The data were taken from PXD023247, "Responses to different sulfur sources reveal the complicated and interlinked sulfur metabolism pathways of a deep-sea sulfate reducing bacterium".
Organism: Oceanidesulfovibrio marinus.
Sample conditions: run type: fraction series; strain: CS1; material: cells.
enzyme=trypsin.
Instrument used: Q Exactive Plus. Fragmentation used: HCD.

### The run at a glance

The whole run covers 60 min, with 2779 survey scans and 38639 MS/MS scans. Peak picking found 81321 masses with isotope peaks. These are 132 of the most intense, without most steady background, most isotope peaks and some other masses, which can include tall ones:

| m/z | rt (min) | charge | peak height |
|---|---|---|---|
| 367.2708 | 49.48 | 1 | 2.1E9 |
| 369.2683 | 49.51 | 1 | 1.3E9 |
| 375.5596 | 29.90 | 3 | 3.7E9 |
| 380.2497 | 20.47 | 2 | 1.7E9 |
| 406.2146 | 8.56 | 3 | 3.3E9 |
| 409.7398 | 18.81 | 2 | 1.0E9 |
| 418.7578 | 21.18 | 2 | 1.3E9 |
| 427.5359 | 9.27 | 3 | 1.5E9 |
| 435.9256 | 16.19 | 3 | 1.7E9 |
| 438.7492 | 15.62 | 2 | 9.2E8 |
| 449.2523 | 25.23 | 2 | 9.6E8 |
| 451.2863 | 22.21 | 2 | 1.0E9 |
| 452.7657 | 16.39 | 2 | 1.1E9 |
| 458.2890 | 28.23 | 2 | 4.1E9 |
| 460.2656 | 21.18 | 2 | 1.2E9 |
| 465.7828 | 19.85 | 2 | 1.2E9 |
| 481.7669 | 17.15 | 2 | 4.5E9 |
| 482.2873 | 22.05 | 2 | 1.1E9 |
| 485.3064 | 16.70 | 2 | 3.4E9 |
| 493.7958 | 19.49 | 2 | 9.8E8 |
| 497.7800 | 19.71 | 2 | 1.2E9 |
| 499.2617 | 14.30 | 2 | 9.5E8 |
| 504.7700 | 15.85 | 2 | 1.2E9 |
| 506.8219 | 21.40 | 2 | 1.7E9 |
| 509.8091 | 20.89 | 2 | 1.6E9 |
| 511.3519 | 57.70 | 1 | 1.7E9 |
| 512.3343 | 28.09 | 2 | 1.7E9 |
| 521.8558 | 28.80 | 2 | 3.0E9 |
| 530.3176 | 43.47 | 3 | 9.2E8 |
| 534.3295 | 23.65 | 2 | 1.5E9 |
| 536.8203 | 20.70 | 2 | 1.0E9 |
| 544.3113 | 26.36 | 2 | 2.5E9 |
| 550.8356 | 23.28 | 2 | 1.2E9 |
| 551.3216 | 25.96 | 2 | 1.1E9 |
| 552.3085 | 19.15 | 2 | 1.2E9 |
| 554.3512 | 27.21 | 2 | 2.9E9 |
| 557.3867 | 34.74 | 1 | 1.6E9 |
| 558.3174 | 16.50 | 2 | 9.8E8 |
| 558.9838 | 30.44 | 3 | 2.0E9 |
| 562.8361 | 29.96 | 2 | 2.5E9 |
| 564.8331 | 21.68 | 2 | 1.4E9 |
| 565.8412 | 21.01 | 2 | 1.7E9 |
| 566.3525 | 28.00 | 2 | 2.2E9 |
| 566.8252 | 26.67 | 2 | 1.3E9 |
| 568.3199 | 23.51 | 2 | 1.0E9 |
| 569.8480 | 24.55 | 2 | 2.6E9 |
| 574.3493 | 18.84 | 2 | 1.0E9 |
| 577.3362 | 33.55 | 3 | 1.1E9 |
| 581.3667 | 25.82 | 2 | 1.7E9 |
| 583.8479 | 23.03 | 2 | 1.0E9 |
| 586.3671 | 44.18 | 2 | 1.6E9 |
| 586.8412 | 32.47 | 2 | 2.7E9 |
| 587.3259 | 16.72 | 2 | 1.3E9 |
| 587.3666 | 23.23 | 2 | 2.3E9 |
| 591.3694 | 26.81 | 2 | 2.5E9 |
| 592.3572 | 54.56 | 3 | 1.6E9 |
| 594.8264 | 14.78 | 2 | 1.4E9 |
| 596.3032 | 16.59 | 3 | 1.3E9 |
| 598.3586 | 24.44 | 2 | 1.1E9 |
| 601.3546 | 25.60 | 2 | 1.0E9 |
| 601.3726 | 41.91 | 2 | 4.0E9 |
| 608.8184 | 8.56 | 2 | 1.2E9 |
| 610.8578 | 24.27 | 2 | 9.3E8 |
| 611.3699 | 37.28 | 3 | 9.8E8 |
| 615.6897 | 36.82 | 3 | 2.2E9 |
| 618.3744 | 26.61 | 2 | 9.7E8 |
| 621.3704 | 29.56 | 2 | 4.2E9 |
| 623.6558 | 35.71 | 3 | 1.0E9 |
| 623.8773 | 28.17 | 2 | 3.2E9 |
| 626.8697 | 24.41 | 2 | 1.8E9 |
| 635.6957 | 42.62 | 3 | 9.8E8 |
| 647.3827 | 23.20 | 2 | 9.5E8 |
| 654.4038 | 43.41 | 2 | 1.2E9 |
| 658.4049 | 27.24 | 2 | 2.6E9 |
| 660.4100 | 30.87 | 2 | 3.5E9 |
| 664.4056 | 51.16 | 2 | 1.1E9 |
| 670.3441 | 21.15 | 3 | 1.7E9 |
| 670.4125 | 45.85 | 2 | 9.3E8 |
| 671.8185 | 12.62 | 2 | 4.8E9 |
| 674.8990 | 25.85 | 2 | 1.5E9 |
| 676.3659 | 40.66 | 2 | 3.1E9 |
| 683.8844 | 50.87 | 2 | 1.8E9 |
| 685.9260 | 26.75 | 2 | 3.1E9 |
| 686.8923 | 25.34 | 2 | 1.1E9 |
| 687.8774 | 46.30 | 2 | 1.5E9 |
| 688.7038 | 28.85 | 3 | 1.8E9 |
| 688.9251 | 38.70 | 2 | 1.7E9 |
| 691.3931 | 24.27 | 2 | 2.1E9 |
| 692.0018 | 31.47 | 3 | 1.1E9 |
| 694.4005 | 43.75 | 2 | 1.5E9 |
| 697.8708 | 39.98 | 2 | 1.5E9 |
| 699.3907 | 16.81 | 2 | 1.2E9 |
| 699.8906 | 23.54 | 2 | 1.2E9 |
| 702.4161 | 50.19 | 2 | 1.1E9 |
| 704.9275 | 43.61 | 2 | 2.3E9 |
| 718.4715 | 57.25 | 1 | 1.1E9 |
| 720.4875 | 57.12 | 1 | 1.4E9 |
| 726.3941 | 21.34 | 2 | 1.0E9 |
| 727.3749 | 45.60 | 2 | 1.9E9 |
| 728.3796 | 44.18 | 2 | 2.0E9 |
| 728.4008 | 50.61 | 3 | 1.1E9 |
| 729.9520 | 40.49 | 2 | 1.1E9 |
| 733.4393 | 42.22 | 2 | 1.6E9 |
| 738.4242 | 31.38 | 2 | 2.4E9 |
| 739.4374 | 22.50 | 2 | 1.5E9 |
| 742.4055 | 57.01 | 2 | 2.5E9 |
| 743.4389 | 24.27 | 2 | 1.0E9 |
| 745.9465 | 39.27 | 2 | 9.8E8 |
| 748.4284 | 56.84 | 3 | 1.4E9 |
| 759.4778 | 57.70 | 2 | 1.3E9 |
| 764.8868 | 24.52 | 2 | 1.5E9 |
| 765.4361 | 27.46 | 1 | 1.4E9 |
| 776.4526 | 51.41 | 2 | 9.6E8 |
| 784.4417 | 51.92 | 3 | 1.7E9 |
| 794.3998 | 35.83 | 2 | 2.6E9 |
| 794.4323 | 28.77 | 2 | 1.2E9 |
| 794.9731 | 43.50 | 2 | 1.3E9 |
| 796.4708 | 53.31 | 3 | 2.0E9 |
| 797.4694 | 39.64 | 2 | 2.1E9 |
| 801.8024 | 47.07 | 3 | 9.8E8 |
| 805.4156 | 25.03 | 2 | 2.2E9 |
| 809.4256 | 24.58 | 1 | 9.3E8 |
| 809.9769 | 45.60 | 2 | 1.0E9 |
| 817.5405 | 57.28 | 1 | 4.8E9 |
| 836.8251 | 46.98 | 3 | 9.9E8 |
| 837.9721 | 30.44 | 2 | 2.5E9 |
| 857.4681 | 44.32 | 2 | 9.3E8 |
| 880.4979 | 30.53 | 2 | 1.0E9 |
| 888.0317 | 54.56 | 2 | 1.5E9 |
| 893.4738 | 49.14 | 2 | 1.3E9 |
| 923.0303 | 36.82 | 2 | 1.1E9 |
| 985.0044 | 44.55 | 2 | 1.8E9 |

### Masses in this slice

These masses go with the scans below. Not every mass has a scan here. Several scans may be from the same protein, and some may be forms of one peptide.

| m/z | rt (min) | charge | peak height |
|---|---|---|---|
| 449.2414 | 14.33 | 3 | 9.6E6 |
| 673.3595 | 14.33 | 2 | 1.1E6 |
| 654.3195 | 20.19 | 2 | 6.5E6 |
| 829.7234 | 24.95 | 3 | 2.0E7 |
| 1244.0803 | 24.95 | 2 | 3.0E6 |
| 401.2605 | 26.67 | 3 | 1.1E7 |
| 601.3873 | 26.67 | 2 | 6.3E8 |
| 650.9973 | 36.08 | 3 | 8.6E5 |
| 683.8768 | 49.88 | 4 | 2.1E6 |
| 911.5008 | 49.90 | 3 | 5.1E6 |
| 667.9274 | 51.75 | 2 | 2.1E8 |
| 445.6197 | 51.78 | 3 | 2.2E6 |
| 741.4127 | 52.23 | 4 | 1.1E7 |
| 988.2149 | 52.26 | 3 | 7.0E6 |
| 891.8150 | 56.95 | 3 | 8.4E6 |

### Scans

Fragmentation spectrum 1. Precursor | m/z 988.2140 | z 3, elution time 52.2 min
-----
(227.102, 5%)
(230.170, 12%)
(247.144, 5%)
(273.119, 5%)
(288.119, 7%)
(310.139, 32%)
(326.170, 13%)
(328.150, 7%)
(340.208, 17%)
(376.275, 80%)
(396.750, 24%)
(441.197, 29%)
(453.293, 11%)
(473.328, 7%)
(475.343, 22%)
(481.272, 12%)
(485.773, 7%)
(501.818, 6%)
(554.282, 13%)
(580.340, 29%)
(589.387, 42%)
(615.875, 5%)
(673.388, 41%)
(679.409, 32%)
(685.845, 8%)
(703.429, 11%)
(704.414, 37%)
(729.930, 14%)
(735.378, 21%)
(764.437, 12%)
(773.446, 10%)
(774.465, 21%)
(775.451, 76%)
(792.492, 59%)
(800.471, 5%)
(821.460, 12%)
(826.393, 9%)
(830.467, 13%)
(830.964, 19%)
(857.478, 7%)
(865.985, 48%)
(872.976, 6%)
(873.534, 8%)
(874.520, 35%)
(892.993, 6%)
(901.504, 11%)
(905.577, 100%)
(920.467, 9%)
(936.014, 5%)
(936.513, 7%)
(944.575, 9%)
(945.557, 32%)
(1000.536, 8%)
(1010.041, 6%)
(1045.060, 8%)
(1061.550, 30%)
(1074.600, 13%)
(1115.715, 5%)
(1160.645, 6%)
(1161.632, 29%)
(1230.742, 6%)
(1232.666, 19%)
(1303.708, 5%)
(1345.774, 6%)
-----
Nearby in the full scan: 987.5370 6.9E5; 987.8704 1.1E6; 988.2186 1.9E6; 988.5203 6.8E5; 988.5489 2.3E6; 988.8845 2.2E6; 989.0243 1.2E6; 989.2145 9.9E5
Identified fragments:
y1 +K(tmt)	376.28
y2 +V	475.34
y3 +N	589.39
y4 +N(deam)	704.41
y5 +A	775.45
y6 +V	874.52
y7 +A	945.56
y8 +E	1074.60
y9 +S	1161.63
y10 +A	1232.67
y11 +A	1303.71
b2 +(tmt)-NH	481.27
b3 +V	580.34
b4 +V	679.41
b4^2+	340.21
b5 +I	792.49
b5^2+	396.75
b6 +L	905.58
b6^2+	453.29
b7^2+ +P	501.82
b8 +L	1115.72
b9 +D	1230.74
b9^2+	615.88
b10 +D	1345.77
b10^2+	673.39
b11^2+ +L	729.93
b12^2+ +S	773.45
b13^2+ +N	830.47
b14^2+ +A	865.99
b15^2+ +A	901.50
b18^2+ +SEA	1045.06
b12-18^2+	764.44
b13-18^2+	821.46
b15-17^2+	892.99
b16-18^2+	936.01
b16-17^2+	936.51
b17-18^2+	1000.54
int SNA	273.12
int ASE	288.12
int PLD	326.17
int PLDD	441.20
int PLDDL	554.28
intact tag	230.17
b13^2+ M+1	830.96
Peptide: (tmt)-NHVVILPLDDLSNAASEAVAN(deam)NVK(tmt) (0.98)

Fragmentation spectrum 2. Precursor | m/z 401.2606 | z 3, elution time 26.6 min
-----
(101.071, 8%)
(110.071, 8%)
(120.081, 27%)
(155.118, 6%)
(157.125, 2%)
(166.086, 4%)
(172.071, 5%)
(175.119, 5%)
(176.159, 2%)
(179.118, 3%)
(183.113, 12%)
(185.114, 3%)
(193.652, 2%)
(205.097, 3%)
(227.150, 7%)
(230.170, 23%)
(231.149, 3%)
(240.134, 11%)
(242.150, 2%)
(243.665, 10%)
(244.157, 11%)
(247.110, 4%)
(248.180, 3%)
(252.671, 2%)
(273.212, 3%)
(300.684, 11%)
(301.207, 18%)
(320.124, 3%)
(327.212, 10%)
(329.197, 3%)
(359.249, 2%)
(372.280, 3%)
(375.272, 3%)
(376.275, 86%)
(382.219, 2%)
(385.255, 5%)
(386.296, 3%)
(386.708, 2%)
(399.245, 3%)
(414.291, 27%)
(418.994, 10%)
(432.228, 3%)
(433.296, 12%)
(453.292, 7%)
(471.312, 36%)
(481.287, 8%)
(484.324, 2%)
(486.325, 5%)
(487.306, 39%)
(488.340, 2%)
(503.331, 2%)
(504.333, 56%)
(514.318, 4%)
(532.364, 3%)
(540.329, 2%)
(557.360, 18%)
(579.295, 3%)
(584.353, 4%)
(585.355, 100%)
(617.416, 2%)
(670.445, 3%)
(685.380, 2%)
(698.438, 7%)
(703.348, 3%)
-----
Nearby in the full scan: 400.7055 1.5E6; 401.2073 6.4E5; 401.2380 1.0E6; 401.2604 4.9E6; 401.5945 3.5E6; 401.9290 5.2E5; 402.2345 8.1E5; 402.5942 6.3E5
Identified fragments:
y1 +K(tmt)	376.28
y2 +Q	504.33
y2^2+	252.67
y3 +I	617.42
b1 +(tmt)-A	301.21
b2 +L	414.29
b3 +G	471.31
b4 +N	585.36
b5 +I	698.44
y1-17	359.25
y2-18	486.33
y2-17	487.31
y2-17^2+	244.16
a1	273.21
a2	386.30
a4	557.36
a5	670.45
int GN	172.07
int IQ	242.15
Q immonium	101.07
intact tag	230.17
Peptide: (tmt)-ALGNIQK(tmt) (0.99)

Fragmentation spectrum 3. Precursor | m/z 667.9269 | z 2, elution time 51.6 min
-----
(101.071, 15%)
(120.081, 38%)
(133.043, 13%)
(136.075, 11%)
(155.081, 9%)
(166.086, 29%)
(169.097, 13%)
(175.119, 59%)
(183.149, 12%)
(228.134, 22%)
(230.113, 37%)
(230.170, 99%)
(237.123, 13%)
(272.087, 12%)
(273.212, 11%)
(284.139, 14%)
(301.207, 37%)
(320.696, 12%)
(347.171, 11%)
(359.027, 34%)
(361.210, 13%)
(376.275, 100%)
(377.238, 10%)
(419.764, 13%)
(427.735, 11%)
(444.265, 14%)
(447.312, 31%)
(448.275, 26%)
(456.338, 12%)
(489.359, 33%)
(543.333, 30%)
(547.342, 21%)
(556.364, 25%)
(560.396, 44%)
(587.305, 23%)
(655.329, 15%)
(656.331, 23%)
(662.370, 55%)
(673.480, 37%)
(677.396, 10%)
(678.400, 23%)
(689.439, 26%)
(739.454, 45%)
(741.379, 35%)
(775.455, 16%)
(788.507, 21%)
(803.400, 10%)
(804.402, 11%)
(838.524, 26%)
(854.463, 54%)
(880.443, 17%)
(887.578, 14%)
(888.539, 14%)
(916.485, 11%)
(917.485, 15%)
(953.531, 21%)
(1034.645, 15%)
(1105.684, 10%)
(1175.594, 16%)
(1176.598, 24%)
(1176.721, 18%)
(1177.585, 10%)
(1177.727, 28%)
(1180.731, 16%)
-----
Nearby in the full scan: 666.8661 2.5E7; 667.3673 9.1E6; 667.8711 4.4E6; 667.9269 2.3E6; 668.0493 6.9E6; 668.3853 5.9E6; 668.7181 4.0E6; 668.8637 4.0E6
Identified fragments:
y1 +K(tmt)	376.28
y2 +A	447.31
y3 +L	560.40
y4 +L	673.48
y5 +D	788.51
y6 +V	887.58
y7 +F	1034.65
b1 +(tmt)-A	301.21
b2 +F	448.28
b3 +V	547.34
b4 +D	662.37
b5 +L	775.46
b6 +L	888.54
a1	273.21
F immonium	120.08
intact tag	230.17
Peptide: (tmt)-AFVDLLAK(tmt) (0.99)
Probable co-eluting peptide: (tmt)-VDVPVVSDC(cam)LEALK(tmt) (3+), giving b2 444.27, y2 489.36, b3 543.33, y4 689.44, b5 739.45, b6 838.52

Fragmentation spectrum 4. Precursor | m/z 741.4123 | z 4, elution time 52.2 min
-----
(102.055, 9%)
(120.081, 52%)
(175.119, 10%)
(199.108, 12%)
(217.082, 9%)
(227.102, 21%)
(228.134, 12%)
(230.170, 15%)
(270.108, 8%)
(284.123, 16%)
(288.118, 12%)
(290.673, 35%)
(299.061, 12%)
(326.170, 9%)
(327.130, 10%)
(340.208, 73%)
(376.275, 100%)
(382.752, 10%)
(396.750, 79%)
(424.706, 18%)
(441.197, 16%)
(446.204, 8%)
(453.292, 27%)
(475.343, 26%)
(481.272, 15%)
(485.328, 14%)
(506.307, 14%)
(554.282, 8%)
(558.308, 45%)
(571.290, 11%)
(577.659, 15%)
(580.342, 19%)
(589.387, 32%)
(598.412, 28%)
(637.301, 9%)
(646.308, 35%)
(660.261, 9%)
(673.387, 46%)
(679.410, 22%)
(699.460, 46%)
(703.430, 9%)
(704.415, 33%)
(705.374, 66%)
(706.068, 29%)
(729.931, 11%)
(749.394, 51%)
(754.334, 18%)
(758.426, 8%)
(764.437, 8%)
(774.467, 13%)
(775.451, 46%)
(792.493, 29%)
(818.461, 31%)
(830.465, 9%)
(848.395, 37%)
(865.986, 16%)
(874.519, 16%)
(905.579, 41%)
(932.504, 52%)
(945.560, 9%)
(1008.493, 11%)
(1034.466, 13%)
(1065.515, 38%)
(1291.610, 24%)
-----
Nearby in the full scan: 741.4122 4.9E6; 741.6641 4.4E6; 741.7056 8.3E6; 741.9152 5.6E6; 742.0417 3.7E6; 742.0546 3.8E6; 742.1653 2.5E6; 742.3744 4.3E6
Same neutral mass as scan 1, in a different charge state and at about the same time. Recurring here: that scan's b14^2+, y1, y2, y3, y4, y5, y6 and y7.
Identified fragments:
y1 +K(tmt)	376.28
y2 +V	475.34
y3 +N	589.39
y4 +N(deam)	704.42
y5 +A	775.45
y6 +V	874.52
y7 +A	945.56
b2 +(tmt)-NH	481.27
b3 +V	580.34
b3^2+	290.67
b4 +V	679.41
b4^2+	340.21
b5 +I	792.49
b5^2+	396.75
b6 +L	905.58
b6^2+	453.29
b10^2+	673.39
b11^2+ +L	729.93
b13^2+ +SN	830.47
b14^2+ +A	865.99
y5-17	758.43
b12-18^2+	764.44
int SE	217.08
int ASE-18	270.11
int ASE	288.12
int PLD	326.17
int PLDD	441.20
int PLDDL	554.28
E immonium	102.06
intact tag	230.17
Peptide: (tmt)-NHVVILPLDDLSNAASEAVAN(deam)NVK(tmt) (0.90) or (tmt)-NHVVILPLDDLSNAASEAVANN(deam)VK(tmt) (0.05)

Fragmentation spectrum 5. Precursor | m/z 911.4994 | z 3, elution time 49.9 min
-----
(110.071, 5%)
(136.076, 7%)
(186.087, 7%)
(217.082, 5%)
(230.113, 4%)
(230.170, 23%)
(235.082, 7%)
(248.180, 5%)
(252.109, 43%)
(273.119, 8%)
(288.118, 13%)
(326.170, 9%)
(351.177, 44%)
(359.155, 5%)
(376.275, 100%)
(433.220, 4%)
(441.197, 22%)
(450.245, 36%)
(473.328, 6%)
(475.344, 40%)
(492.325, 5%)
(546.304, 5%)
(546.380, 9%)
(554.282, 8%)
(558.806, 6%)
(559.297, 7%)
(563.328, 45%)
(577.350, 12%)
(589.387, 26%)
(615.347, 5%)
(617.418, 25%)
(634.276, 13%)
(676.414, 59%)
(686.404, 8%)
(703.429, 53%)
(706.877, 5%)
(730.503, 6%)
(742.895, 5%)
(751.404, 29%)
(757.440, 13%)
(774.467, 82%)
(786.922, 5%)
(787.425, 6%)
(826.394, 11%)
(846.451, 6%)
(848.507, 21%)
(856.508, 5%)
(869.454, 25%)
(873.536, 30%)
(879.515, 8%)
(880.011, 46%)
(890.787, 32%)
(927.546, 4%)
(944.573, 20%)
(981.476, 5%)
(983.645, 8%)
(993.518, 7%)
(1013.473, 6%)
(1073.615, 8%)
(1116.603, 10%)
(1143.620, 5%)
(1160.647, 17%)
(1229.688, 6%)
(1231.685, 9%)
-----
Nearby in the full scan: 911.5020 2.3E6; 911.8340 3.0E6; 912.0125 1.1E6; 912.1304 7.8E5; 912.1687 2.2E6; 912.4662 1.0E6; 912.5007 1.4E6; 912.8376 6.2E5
Against scan 4, the neutral mass is about 230.14 Da lighter. Recurring here: that scan's y1, y2 and y3.
Identified fragments:
y1 +K(tmt)	376.28
y2 +V	475.34
y3 +N	589.39
y4 +N	703.43
y5 +A	774.47
y6 +V	873.54
y7 +A	944.57
y8 +E	1073.62
y9 +S	1160.65
y10 +A	1231.69
b2 +NH	252.11
b3 +V	351.18
b4 +V	450.25
b5 +I	563.33
b6 +L	676.41
b10	1116.60
b10^2+	558.81
b11 +L	1229.69
b11^2+	615.35
b14^2+ +SNA	751.40
b15^2+ +A	786.92
y4-17	686.40
y5-17	757.44
y6-17	856.51
y7-17	927.55
y9-17	1143.62
b2-17	235.08
b4-17	433.22
b5-17	546.30
b13-18^2+	706.88
b14-17^2+	742.90
int NA	186.09
int SE	217.08
int AAS	230.11
int SNA	273.12
int ASE	288.12
int PLD	326.17
int AASE	359.16
int PLDD	441.20
int PLDDL	554.28
H immonium	110.07
intact tag	230.17
b15^2+ M+1	787.43
Peptide: NHVVILPLDDLSNAASEAVANNVK(tmt) (0.99)

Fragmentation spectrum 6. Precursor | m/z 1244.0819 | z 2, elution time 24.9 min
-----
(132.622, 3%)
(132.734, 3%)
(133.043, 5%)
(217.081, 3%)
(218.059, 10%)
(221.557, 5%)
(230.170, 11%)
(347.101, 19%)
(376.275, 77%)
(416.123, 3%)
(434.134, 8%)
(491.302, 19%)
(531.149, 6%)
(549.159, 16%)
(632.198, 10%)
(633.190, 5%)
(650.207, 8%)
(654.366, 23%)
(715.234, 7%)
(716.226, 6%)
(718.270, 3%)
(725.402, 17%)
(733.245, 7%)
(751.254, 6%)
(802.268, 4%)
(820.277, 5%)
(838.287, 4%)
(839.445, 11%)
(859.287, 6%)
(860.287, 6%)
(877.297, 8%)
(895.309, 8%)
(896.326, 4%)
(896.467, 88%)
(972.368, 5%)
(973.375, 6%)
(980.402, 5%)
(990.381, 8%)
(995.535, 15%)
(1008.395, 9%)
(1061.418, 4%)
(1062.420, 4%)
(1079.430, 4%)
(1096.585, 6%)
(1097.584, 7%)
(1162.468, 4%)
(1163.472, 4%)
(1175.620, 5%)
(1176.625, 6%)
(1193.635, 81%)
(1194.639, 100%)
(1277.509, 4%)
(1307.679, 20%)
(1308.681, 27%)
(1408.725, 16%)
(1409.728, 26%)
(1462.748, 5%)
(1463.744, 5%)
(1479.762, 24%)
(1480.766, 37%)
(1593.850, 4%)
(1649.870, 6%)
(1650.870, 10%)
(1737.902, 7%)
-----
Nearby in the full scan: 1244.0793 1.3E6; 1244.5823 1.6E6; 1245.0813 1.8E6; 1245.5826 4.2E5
Identified fragments:
y1 +K(tmt)	376.28
y2 +D	491.30
y3 +Y	654.37
y4 +A	725.40
y5 +N	839.45
y6 +G	896.47
y7 +V	995.54
y8 +T	1096.59
y9 +P	1193.64
y10 +N	1307.68
y11 +T	1408.73
y12 +A	1479.76
y14 +GI	1649.87
b2 +C(cam)G	218.06
b3 +E	347.10
b4 +S	434.13
b5 +D	549.16
b6 +T	650.21
b7 +T	751.25
b8 +S	838.29
b9 +G	895.31
b10 +I	1008.40
b11 +A	1079.43
y9-18	1175.62
y12-17	1462.75
b4-18	416.12
b5-18	531.15
b6-18	632.20
b7-18	733.25
b8-18	820.28
b9-18	877.30
b10-18	990.38
b11-18	1061.42
b12-18	1162.47
a1	133.04
a10	980.40
int ES	217.08
intact tag	230.17
b11-18 M+1	1062.42
y8 M+1	1097.58
b12-18 M+1	1163.47
y9-18 M+1	1176.63
y9 M+1	1194.64
y10 M+1	1308.68
y11 M+1	1409.73
y12-17 M+1	1463.74
y12 M+1	1480.77
y14 M+1	1650.87
Peptide: C(cam)GESDTTSGIATNPTVGNAYDK(tmt) (0.99)

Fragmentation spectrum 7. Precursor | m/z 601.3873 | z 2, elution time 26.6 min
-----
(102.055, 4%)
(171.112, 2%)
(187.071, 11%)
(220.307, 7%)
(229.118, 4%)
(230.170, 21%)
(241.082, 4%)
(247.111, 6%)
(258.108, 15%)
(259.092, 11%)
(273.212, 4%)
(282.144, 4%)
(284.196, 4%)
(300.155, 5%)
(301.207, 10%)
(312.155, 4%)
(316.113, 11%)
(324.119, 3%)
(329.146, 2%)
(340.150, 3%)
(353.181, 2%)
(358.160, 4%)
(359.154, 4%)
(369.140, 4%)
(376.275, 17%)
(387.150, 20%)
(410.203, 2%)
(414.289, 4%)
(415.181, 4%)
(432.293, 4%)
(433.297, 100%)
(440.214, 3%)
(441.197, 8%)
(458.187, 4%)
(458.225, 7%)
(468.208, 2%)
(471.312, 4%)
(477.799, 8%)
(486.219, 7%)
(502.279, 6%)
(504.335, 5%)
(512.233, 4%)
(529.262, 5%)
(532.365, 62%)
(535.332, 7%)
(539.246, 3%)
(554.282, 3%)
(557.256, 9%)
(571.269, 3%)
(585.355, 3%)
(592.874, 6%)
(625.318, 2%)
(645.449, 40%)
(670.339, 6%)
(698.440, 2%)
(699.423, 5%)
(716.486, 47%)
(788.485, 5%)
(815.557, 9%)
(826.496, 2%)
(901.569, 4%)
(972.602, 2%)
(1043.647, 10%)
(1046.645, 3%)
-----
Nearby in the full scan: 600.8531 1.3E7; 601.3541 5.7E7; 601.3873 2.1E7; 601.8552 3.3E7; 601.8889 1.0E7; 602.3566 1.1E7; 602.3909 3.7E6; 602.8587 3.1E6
Same neutral mass as scan 2, at another charge and at about the same time. The peaks in common include scan 2's b1, b2, b3, b4, b5, y1 and y2.
Identified fragments:
y1 +K(tmt)	376.28
y2 +Q	504.34
y5 +GNI	788.49
y6 +L	901.57
b1 +(tmt)-A	301.21
b2 +L	414.29
b3 +G	471.31
b4 +N	585.36
b5 +I	698.44
b6 +Q	826.50
a1	273.21
p-17^2+	592.87
intact tag	230.17
Peptide: (tmt)-ALGNIQK(tmt) (0.90)

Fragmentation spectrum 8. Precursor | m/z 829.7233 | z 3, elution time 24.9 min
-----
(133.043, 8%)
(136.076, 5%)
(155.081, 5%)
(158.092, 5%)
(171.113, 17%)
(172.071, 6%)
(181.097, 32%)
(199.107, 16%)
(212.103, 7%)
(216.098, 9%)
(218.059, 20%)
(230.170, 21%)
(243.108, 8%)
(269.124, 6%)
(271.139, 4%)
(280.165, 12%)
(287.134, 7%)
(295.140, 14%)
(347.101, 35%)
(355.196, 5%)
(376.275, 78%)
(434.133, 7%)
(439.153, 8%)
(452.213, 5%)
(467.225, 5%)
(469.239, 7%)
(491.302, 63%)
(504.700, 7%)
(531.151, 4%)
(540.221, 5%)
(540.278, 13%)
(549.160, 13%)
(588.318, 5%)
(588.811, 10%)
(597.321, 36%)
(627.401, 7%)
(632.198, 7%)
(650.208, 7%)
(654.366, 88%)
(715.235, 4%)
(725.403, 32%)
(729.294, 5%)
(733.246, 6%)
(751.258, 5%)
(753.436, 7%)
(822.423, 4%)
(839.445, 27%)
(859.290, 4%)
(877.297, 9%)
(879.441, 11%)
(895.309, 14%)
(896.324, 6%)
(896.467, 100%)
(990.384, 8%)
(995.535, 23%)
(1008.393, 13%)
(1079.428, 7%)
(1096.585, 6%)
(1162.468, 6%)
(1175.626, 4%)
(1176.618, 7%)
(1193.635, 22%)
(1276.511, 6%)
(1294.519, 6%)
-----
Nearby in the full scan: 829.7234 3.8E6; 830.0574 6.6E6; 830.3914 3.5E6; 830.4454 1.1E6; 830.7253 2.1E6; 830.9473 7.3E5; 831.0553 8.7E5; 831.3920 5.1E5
Same neutral mass as scan 6, at another charge and at about the same time. The peaks in common include that scan's y2, y3, y4, y5, y6, y7, y8 and y9.
Identified fragments:
y1 +K(tmt)	376.28
y2 +D	491.30
y3 +Y	654.37
y4 +A	725.40
y5 +N	839.45
y6 +G	896.47
y7 +V	995.54
y8 +T	1096.59
y9 +P	1193.64
y9^2+	597.32
b2 +C(cam)G	218.06
b3 +E	347.10
b4 +S	434.13
b5 +D	549.16
b6 +T	650.21
b7 +T	751.26
b9 +SG	895.31
b10 +I	1008.39
b11 +A	1079.43
b13 +TN	1294.52
y5-17	822.42
y6-17	879.44
y8-17^2+	540.28
y9-18	1175.63
y9-17	1176.62
y9-18^2+	588.32
y9-17^2+	588.81
b5-18	531.15
b6-18	632.20
b7-18	733.25
b9-18	877.30
b10-18	990.38
b12-18	1162.47
b13-18	1276.51
a1	133.04
int GI	171.11
int GN	172.07
int PT-18	181.10
int PT	199.11
int NP	212.10
int TN	216.10
int GNA	243.11
int ATN-18	269.12
int VGN	271.14
int ATN	287.13
int PTVG	355.20
int PTVGN	469.24
Y immonium	136.08
intact tag	230.17
Peptide: C(cam)GESDTTSGIATNPTVGNAYDK(tmt) (0.99)

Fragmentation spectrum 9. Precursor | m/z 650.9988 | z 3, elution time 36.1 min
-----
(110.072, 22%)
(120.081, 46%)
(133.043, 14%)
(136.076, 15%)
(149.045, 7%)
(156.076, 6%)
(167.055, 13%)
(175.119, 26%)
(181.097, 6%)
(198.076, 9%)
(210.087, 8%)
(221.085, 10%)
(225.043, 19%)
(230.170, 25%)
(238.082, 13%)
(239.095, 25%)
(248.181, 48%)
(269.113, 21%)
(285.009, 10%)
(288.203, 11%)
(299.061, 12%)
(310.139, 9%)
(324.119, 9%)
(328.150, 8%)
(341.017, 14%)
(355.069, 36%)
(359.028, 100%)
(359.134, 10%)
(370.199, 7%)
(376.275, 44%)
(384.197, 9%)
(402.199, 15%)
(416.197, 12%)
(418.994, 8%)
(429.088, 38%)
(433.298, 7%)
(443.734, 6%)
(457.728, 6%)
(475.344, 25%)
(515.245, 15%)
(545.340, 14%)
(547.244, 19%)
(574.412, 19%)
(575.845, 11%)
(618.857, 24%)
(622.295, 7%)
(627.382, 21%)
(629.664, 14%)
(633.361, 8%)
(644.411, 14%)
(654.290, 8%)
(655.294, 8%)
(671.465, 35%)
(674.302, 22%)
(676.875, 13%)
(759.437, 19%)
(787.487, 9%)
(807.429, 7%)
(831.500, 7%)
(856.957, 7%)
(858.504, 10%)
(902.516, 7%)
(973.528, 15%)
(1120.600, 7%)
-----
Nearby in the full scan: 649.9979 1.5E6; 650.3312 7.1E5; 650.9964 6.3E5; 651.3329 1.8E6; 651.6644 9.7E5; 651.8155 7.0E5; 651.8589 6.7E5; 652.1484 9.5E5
Identified fragments:
y1 +R	175.12
y2 +L	288.20
y5 +SGL	545.34
y6 +V	644.41
y7 +D	759.44
y8 +V	858.50
y9 +D	973.53
y10 +F	1120.60
b5^2+	416.20
b7^2+ +FD	547.24
b9^2+ +VD	654.29
y6-17	627.38
p-64^3+	629.66
H immonium	110.07
F immonium	120.08
intact tag	230.17
Peptide: (tmt)-TM(ox)SEHFDVDVSGLLR (0.99)

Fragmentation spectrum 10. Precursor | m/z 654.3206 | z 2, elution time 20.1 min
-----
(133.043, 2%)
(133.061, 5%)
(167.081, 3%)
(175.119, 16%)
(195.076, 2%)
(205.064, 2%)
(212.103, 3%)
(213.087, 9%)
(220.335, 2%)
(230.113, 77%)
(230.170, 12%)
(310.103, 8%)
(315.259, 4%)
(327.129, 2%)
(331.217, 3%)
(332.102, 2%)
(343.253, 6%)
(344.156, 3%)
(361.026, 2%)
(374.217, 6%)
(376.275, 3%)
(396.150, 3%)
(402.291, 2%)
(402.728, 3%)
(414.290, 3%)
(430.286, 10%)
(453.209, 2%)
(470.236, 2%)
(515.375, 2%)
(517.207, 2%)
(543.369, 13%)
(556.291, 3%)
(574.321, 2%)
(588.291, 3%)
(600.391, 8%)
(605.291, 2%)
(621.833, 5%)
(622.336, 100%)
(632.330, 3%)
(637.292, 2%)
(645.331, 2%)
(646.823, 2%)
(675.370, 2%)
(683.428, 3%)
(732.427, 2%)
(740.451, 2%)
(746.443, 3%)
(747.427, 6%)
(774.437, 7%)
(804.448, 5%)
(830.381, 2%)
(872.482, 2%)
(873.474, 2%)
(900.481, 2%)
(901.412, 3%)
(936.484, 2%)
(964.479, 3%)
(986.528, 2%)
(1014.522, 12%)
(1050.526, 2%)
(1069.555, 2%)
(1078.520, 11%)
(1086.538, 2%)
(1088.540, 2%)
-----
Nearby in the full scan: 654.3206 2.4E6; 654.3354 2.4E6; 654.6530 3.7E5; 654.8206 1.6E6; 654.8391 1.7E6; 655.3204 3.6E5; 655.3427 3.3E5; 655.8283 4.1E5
Identified fragments:
y1 +N	133.06
y2 +P	230.11
y3 +N	344.16
b1 +(tmt)-T	331.22
b2 +V	430.29
b3 +I	543.37
b4 +G	600.39
b5 +M(ox)	747.43
b6 +G	804.45
b7 +C(cam)	964.48
b8 +N	1078.52
y2-18	212.10
y2-17	213.09
y3-17	327.13
b5-64	683.43
b6-64	740.45
b7-64	900.48
b8-64	1014.52
a2	402.29
a3	515.38
a7	936.48
a8	1050.53
int GC(cam)N	332.10
C(cam) immonium	133.04
intact tag	230.17
Peptide: (tmt)-TVIGM(ox)GC(cam)NPN (0.99)

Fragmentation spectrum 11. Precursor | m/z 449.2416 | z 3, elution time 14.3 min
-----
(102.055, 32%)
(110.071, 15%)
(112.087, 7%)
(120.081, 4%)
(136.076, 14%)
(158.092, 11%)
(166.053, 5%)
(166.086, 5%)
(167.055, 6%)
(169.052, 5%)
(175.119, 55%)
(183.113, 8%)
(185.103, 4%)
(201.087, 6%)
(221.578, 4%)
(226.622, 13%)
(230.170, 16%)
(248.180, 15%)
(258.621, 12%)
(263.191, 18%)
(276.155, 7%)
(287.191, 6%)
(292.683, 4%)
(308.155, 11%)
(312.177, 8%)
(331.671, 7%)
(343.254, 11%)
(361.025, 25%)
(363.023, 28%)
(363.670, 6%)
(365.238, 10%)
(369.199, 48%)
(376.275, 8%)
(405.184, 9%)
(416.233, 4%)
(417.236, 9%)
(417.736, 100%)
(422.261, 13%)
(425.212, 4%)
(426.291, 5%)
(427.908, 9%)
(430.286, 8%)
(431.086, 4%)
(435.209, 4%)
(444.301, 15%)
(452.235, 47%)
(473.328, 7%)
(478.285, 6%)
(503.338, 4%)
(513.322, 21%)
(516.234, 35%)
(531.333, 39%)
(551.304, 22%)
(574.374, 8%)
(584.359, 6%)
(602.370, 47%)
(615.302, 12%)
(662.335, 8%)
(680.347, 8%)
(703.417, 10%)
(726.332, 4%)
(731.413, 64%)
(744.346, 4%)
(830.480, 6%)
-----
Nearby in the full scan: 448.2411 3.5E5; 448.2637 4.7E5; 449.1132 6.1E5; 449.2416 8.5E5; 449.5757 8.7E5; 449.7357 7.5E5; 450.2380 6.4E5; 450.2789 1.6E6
Identified fragments:
y1 +R	175.12
y2 +H	312.18
y3 +G	369.20
y3^2+	185.10
y4 +M(ox)	516.23
y4^2+	258.62
y5 +V	615.30
y5^2+	308.16
y6 +E	744.35
b1 +(tmt)-L	343.25
b2 +T	444.30
b3 +S	531.33
b4 +A	602.37
b5 +E	731.41
b6 +V	830.48
y1-17	158.09
y4-64	452.24
y4-64^2+	226.62
y5-64	551.30
y5-64^2+	276.16
y6-64	680.35
y6-18	726.33
y6-18^2+	363.67
b2-18	426.29
b3-18	513.32
b4-18	584.36
a3	503.34
a4	574.37
a5	703.42
p-64^3+	427.91
int AE	201.09
E immonium	102.06
H immonium	110.07
R-17 immonium	112.09
intact tag	230.17
Peptide: (tmt)-LTSAEVM(ox)GHR (0.99)

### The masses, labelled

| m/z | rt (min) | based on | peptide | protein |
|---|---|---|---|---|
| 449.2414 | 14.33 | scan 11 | (tmt)-LTSAEVM(ox)GHR | D-galactarate dehydratase (A0A6P1ZDD1) |
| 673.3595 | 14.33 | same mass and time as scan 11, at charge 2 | (tmt)-LTSAEVM(ox)GHR | D-galactarate dehydratase (A0A6P1ZDD1) |
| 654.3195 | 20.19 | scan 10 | (tmt)-TVIGM(ox)GC(cam)NPN | D-galactarate dehydratase (A0A6P1ZDD1) |
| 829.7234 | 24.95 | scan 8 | C(cam)GESDTTSGIATNPTVGNAYDK(tmt) | D-galactarate dehydratase (A0A6P1ZDD1) |
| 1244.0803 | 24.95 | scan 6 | C(cam)GESDTTSGIATNPTVGNAYDK(tmt) | D-galactarate dehydratase (A0A6P1ZDD1) |
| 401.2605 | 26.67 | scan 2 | (tmt)-ALGNIQK(tmt) | D-galactarate dehydratase (A0A6P1ZDD1) |
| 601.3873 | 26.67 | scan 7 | (tmt)-ALGNIQK(tmt) | D-galactarate dehydratase (A0A6P1ZDD1) |
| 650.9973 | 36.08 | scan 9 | (tmt)-TM(ox)SEHFDVDVSGLLR | D-galactarate dehydratase (A0A6P1ZDD1) |
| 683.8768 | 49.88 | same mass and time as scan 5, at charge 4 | NHVVILPLDDLSNAASEAVANNVK(tmt) | D-galactarate dehydratase (A0A6P1ZDD1) |
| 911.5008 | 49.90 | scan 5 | NHVVILPLDDLSNAASEAVANNVK(tmt) | D-galactarate dehydratase (A0A6P1ZDD1) |
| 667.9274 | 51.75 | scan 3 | (tmt)-AFVDLLAK(tmt) | malQ |
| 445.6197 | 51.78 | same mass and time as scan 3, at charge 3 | (tmt)-AFVDLLAK(tmt) | malQ |
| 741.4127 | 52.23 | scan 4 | (tmt)-NHVVILPLDDLSNAASEAVAN(deam)NVK(tmt) (site uncertain) | D-galactarate dehydratase (A0A6P1ZDD1) |
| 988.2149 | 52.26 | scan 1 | (tmt)-NHVVILPLDDLSNAASEAVAN(deam)NVK(tmt) | D-galactarate dehydratase (A0A6P1ZDD1) |
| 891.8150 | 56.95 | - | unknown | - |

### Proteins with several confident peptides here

- Scans 1, 2, 4, 5, 6, 7, 8, 9, 10 and 11: 6 peptides of D-galactarate dehydratase (DQK91_14340, A0A6P1ZDD1). These scans cover residues 19-42, 66-75, 150-171, 247-253, 328-342 and 366-375 of its 386 residues.